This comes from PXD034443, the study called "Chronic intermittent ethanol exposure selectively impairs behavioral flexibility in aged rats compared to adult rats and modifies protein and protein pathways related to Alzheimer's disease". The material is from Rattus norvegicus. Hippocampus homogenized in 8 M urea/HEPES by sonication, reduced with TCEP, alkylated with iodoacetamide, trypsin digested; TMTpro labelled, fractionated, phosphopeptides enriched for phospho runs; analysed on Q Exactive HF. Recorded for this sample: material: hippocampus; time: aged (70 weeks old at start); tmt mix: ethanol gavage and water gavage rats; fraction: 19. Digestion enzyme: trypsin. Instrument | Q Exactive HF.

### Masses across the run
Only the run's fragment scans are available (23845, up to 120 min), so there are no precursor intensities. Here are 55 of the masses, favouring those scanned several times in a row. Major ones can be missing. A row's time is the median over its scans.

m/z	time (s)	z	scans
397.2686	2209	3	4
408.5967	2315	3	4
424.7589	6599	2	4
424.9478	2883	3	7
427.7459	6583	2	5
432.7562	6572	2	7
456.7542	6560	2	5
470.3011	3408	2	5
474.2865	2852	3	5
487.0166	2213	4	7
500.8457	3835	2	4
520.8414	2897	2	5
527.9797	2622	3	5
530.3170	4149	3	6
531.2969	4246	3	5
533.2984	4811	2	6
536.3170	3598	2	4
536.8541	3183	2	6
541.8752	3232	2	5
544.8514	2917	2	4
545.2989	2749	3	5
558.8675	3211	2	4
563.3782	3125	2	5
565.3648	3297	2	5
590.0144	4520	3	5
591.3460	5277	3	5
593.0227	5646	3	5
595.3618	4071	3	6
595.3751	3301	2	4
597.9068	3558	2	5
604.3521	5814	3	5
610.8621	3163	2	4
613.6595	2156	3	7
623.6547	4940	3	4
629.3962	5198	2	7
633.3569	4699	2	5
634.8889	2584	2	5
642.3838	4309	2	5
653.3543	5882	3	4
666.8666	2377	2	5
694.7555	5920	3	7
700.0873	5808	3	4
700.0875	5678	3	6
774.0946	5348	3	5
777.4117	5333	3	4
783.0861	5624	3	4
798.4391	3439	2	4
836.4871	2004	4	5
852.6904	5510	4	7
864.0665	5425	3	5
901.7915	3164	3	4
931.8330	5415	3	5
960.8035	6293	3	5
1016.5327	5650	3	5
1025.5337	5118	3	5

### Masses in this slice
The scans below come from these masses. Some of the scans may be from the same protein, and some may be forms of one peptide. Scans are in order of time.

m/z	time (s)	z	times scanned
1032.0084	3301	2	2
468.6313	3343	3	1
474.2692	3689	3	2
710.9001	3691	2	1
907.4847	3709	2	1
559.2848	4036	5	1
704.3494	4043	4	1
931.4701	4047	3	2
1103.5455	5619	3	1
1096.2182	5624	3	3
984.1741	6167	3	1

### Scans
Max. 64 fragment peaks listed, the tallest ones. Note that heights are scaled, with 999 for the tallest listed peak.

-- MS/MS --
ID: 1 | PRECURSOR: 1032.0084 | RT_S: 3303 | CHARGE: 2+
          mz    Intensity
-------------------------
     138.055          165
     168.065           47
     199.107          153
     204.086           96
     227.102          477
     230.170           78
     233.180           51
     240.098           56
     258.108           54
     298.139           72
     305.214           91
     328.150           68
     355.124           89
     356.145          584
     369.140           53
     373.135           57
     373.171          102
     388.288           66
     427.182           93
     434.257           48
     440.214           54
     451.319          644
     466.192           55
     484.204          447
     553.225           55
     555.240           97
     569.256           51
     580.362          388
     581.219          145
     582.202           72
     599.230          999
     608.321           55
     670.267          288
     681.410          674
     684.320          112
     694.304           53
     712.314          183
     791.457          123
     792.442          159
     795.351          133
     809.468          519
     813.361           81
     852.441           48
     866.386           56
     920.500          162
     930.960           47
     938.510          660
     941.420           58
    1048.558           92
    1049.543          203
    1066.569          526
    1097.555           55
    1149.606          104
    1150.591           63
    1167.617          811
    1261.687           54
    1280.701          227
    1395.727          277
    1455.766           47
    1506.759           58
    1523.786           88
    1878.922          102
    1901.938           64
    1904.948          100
Identified fragments:
ion	m/z
int PEEQD	599.230
y7	1167.617
y3	681.410
y5	938.510
y1	451.319
int PEE	356.145
y6	1066.569
y4	809.468
int PE	227.102
int PEEQ	484.204
y2	580.362
y9	1395.727
y8	1280.701
y6-17	1049.543
int PEEQDL	712.314
y5-18	920.500
y4-17	792.442
int PE-28	199.107
y4-18	791.457
y7-18	1149.606
y13	1878.922
int APEE	427.182
y6-18	1048.558
whole tag	305.214
int EQD-18	355.124
y10	1523.786
int APE	298.139
y7-17	1150.591
y10-17	1506.759
int EQD	373.135
int EQ-18	240.098
int EQ	258.108
y13-18(2+)	930.960
Best candidate: (+42.01)-AAPEEQDLTQEQTEK(+304.21)
How sure: firm, 99%

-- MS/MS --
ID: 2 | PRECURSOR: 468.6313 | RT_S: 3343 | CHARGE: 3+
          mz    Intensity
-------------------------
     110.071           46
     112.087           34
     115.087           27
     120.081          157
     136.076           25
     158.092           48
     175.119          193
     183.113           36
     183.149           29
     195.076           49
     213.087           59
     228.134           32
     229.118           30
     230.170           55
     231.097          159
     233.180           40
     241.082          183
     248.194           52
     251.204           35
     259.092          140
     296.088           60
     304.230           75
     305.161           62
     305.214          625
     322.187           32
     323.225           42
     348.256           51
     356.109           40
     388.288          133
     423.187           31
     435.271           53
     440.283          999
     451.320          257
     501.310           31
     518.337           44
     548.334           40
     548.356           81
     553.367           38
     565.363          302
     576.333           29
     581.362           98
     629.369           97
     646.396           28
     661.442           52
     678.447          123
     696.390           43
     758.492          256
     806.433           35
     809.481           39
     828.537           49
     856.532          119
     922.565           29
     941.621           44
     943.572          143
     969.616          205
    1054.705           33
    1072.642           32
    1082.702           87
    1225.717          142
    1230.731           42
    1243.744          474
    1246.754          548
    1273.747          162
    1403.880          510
Identified fragments:
ion	m/z
whole tag	305.214
parent	1403.880
y6	758.492
b6	969.616
y1	175.119
Imm-F	120.081
y8	943.572
b5	856.532
b3-17	629.369
b7	1082.702
y4	548.356
y2-17	305.161
y3	435.271
y5	661.442
a5	828.537
y1-17	158.092
b2	518.337
a6	941.621
Imm-R-17	112.087
a7	1054.705
y2	322.187
b2-17	501.310
b3	646.396
Best candidate: (+304.21)-RGQPLLLFR
How sure: firm, 99%

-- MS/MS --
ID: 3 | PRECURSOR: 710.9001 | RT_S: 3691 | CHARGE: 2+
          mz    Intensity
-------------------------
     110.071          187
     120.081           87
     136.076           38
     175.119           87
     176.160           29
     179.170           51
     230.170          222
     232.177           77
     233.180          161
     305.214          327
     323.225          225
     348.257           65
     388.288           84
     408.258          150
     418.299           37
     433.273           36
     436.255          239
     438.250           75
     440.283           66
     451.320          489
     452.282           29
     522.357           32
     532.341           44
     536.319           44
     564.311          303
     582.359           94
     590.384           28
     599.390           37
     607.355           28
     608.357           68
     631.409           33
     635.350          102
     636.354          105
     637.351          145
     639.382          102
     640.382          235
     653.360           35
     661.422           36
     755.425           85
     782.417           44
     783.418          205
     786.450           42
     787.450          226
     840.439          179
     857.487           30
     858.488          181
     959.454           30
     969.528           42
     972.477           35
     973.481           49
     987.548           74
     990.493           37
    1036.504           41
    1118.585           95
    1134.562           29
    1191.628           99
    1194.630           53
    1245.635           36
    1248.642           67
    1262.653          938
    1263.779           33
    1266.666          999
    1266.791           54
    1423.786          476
Identified fragments:
ion	m/z
y1	451.320
whole tag	305.214
b2	564.311
b1	436.255
a1	408.258
y3	639.382
b3	635.350
y2	582.359
Imm-F	120.081
a2	536.319
b4	782.417
y4	786.450
y5	857.487
a3	607.355
Best candidate: (+304.21)-MQAFGMK(+304.21)
How sure: firm, 99%

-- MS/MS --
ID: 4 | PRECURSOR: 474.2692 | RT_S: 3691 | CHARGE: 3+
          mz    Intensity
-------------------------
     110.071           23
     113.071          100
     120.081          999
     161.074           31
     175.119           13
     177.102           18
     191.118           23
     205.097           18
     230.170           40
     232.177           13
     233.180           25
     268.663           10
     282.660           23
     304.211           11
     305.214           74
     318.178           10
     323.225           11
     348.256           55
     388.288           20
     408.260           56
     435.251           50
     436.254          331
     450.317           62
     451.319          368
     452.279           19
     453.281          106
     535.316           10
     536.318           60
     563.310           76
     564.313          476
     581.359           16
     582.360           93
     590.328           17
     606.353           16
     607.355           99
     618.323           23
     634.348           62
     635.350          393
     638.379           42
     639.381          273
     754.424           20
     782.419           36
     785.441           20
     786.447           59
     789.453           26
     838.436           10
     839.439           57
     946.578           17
The same neutral mass as scan 3, at another charge and at about the same time. The peaks in common include scan 3's b1, b2, b3, b4, y1, y2, y3 and y4.
Identified fragments:
ion	m/z
Imm-F	120.081
b2	564.313
b3	635.350
y1	451.319
b1	436.254
y3	639.381
a3	607.355
y2	582.360
whole tag	305.214
a2	536.318
y4	786.447
b5	839.439
a1	408.260
b4	782.419
b3-17	618.323
a4	754.424
int FG-28	177.102
int FG	205.097
Best candidate: (+304.21)-MQAFGMK(+304.21)
How sure: firm, 99%

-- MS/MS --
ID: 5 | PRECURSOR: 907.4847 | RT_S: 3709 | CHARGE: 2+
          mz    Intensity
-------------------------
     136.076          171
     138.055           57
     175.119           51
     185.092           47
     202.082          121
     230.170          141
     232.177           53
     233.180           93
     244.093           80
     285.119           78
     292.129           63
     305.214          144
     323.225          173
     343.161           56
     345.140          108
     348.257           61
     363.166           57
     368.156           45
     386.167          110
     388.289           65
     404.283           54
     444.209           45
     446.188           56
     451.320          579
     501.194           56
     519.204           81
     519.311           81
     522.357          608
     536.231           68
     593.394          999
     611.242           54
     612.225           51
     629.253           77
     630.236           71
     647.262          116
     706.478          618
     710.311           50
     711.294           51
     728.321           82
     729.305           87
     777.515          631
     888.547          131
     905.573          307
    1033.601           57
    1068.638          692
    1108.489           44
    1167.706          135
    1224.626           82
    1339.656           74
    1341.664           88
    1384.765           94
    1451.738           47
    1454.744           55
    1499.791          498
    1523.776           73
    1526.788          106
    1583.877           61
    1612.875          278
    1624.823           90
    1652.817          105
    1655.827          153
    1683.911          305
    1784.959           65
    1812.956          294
Identified fragments:
ion	m/z
y3	593.394
y7	1068.638
y5	777.515
y4	706.478
y2	522.357
y1	451.320
y6	905.573
y12	1612.875
Imm-Y	136.076
whole tag	305.214
y8	1167.706
y6-17	888.547
b2	202.082
b6	647.262
b4-18	386.167
int TDQ	345.140
b7-17	729.305
b7-18	728.321
b5	519.204
int DQ	244.093
b3-18	285.119
b6-18	629.253
b6-17	630.236
int YQ	292.129
int YQA	363.166
b5-18	501.194
int DQV	343.161
int TTDQ	446.188
int TDQV	444.209
b10	1108.489
Best candidate: NSTTDQVYQAIAAK(+304.21)
How sure: firm, 99%

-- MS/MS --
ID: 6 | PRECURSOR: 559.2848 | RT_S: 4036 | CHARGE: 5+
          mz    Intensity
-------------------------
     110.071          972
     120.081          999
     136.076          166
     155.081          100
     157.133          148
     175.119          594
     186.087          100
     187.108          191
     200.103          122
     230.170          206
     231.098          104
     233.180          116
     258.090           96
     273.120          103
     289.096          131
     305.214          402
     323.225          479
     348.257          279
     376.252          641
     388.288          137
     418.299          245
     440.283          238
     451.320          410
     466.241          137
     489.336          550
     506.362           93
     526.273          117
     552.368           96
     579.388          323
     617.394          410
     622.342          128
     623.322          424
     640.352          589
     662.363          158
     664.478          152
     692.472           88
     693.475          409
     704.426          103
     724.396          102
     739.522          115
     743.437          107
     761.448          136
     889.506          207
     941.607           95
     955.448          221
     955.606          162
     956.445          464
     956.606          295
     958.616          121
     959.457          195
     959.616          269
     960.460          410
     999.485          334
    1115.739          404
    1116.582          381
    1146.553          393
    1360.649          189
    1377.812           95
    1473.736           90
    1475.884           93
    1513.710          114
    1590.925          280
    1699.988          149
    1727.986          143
Identified fragments:
ion	m/z
Imm-F	120.081
b1	376.252
y1	175.119
y5	640.352
b2	489.336
b3	617.394
whole tag	305.214
y9	1146.553
y8	999.485
a1	348.257
b6	889.506
y11	1360.649
int PPRD	466.241
b5	761.448
int C(+57.02)AG	289.096
y5-18	622.342
int AGA	200.103
y4-17	526.273
b5-18	743.437
b4	704.426
y2-17	273.120
y12	1473.736
Best candidate: (+304.21)-ALQSGQC(+57.02)AGAALDVFTEEPPRDR
How sure: firm, 99%

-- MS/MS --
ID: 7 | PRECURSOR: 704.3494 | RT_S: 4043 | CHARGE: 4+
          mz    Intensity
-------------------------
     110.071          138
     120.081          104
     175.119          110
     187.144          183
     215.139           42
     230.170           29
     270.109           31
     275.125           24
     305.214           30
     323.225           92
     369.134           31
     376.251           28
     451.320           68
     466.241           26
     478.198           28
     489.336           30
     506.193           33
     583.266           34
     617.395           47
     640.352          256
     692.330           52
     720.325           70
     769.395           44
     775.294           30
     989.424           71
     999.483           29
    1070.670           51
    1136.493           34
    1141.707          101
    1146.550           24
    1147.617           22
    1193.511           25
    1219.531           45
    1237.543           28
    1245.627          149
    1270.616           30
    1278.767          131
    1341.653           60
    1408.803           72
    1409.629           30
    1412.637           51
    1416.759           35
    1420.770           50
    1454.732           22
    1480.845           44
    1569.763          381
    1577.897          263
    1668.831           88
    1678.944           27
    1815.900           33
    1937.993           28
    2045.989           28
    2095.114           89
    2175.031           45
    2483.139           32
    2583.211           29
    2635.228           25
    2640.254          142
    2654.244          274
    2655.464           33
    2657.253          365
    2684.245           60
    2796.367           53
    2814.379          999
Identified fragments: none made
Best candidate: not identified

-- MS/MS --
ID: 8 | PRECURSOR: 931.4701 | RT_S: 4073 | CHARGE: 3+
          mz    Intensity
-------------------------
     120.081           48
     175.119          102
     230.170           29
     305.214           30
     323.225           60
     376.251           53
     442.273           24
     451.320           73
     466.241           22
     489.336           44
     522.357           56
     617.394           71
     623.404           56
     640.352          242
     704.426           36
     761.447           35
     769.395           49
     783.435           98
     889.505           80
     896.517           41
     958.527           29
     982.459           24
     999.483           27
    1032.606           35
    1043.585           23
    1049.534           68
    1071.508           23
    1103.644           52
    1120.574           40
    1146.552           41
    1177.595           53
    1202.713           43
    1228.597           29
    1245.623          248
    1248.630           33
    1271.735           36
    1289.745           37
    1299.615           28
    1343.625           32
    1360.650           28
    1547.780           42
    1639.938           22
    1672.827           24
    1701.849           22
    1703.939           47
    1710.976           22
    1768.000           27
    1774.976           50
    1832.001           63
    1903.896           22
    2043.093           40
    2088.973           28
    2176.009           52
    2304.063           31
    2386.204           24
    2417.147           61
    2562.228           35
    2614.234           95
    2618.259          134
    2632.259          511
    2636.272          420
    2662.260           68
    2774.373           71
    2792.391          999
The same neutral mass as scan 6, at another charge. The peaks in common include that scan's b4, b5, b6, y1, y5, y8, y9 and y11.
Identified fragments:
ion	m/z
parent	2792.391
y10	1245.623
y5	640.352
y1	175.119
b6	889.505
b3	617.394
b7	1049.534
y22	2417.147
b9	1177.595
b1	376.251
y20	2176.009
y6	769.395
Imm-F	120.081
b2	489.336
b13	1547.780
y9	1146.552
b8	1120.574
b4	704.426
b5	761.447
b10	1248.630
y11-17	1343.625
y21	2304.063
whole tag	305.214
y10-17	1228.597
y19	2088.973
y11	1360.650
y8	999.483
y15	1672.827
y8-17	982.459
int PPRD	466.241
y17	1903.896
Best candidate: (+304.21)-ALQSGQC(+57.02)AGAALDVFTEEPPRDR
How sure: firm, 99%

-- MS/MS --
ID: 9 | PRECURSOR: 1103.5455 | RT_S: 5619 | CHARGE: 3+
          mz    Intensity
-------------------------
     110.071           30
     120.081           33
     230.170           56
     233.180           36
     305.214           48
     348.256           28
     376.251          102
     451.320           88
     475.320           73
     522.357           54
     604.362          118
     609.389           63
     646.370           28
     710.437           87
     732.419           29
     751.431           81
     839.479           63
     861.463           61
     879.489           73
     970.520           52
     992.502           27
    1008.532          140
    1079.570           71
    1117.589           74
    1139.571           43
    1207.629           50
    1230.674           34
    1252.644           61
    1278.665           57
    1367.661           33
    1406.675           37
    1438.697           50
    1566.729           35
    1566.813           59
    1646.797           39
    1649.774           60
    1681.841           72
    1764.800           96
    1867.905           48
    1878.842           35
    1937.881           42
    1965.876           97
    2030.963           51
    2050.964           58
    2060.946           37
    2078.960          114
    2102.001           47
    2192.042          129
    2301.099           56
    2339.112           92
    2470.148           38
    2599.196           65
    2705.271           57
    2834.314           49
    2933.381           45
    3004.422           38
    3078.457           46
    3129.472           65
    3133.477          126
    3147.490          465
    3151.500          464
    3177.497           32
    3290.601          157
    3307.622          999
Identified fragments:
ion	m/z
b6	1008.532
b17	2192.042
b3	604.362
b16	2078.960
b1	376.251
b15	1965.876
b13	1764.800
b18	2339.112
y1	451.320
y4	710.437
b4	751.431
y7	1117.589
b2	475.320
b5	879.489
y12	1681.841
b7	1079.570
b20	2599.196
y3	609.389
y5	839.479
a16	2050.964
b9	1278.665
y21	2705.271
y18	2301.099
y2	522.357
y6	970.520
y15	2030.963
b8	1207.629
y22	2834.314
y14	1867.905
whole tag	305.214
y16	2102.001
y23	2933.381
a15	1937.881
b19	2470.148
b16-18	2060.946
b14	1878.842
y8	1230.674
Imm-F	120.081
a1	348.256
Best candidate: (+304.21)-AVEFQEAQAYADDNSLLFMETSAK(+304.21) and a sodium ion in place of a proton (+21.982 Da), position not fixed by the fragments
How sure: good, 90%

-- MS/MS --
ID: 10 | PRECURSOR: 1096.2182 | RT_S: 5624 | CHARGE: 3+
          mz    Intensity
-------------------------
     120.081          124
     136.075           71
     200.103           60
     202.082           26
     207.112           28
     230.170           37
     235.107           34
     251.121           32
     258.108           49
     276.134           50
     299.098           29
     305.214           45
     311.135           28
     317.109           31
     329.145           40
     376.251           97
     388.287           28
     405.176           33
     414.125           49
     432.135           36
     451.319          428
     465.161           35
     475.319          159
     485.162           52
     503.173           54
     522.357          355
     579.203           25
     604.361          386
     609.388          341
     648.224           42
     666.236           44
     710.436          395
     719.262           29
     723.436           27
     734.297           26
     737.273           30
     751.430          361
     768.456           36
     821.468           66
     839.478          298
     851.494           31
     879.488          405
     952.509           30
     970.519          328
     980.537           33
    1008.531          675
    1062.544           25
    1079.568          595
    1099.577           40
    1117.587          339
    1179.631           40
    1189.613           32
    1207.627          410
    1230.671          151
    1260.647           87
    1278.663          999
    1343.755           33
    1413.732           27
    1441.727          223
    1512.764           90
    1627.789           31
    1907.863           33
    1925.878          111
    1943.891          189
Against scan 9, the neutral mass is about 21.98 Da lighter. Shared peaks include that scan's y1, y2, y3, y4, y5, y6, y7 and y8. Moved by the same mass: that scan's b15 to 1943.891.
Identified fragments:
ion	m/z
b9	1278.663
b6	1008.531
b7	1079.568
y1	451.319
b8	1207.627
b5	879.488
y4	710.436
b3	604.361
b4	751.430
y2	522.357
y3	609.388
y7	1117.587
y6	970.519
y5	839.478
b10	1441.727
b15	1943.891
b2	475.319
y8	1230.671
Imm-F	120.081
b15-18	1925.878
b1	376.251
b11	1512.764
b9-18	1260.647
Imm-Y	136.075
y5-18	821.468
int AQ	200.103
int FQ	276.134
int QE	258.108
whole tag	305.214
a8	1179.631
y7-18	1099.577
int QEA	329.145
int DDNS	432.135
int YADD	465.161
int AY	235.107
a6	980.537
y9	1343.755
int EFQ	405.176
b8-18	1189.613
a5	851.494
b12	1627.789
int DNS	317.109
y6-18	952.509
int DNS-18	299.098
int AY-28	207.112
int QEA-18	311.135
a4	723.436
a10	1413.732
int NS	202.082
b7-17	1062.544
Best candidate: (+304.21)-AVEFQEAQAYADDNSLLFMETSAK(+304.21)
How sure: firm, 99%

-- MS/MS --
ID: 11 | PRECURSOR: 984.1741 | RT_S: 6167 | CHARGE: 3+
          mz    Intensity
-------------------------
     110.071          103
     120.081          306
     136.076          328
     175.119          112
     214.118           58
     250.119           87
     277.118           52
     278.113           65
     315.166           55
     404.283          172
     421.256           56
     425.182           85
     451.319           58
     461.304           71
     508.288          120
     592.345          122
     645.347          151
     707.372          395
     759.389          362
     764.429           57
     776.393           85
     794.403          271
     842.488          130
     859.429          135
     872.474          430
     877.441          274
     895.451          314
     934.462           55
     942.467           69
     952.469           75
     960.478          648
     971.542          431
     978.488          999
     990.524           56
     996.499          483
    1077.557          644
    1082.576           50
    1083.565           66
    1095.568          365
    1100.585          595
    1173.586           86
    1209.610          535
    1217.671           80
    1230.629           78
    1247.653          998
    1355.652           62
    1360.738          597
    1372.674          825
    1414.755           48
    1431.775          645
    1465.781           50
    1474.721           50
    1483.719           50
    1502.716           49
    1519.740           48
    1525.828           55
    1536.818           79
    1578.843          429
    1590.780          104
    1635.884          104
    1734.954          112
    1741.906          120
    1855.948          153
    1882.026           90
Identified fragments:
ion	m/z
y10	1247.653
b10	1372.674
y12	1431.775
b8-18	1077.557
y11	1360.738
y9	1100.585
b9	1209.610
b7	996.499
y8	971.542
y7	872.474
y13	1578.843
b4	707.372
b8	1095.568
y6	759.389
Imm-Y	136.076
b6	895.451
Imm-F	120.081
b6-18	877.441
b5	794.403
b1	404.283
y15	1855.948
y5	645.347
b3	592.345
y4	508.288
y14	1741.906
y1	175.119
b12	1590.780
Imm-H	110.071
int NY-28	250.119
int NYF	425.182
b5-18	776.393
y10-17	1230.629
b2	461.304
y9-17	1083.565
int NY	278.113
b10-17	1355.652
int VN	214.118
y3	421.256
int TVN	315.166
int FE	277.118
y9-18	1082.576
b11-17	1502.716
y12-17	1414.755
b11	1519.740
Best candidate: (+304.21)-VGMDSTTVNYFALFEVINHSFVR
How sure: firm, 99%

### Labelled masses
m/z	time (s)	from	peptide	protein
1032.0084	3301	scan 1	(+42.01)-AAPEEQDLTQEQTEK(+304.21)	FAS-associated factor 2 (A6KAX8)
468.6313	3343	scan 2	(+304.21)-RGQPLLLFR	Phgdh
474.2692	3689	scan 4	(+304.21)-MQAFGMK(+304.21)	Phgdh
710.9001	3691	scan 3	(+304.21)-MQAFGMK(+304.21)	Phgdh
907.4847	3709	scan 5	NSTTDQVYQAIAAK(+304.21)	Snx27
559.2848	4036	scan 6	(+304.21)-ALQSGQC(+57.02)AGAALDVFTEEPPRDR	Phgdh
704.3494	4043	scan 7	unknown	-
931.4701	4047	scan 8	(+304.21)-ALQSGQC(+57.02)AGAALDVFTEEPPRDR	Phgdh
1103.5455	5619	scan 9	(+304.21)-AVEFQEAQAYADDNSLLFMETSAK(+304.21) + a sodium ion in place of a proton (+21.982 Da) (site open)	Rab5c
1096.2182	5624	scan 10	(+304.21)-AVEFQEAQAYADDNSLLFMETSAK(+304.21)	Rab5c
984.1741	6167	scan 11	(+304.21)-VGMDSTTVNYFALFEVINHSFVR	Snx27

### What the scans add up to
- Scans 2, 3, 4, 6 and 8: 3 peptides of D-3-phosphoglycerate dehydrogenase (Phgdh, O08651). These scans cover residues 164-170, 248-270 and 461-469 of its 533 residues.
- Scans 5 and 11: 2 peptides of Sorting nexin-27 (Snx27, Q8K4V4). These scans cover residues 292-328 of its 539 residues.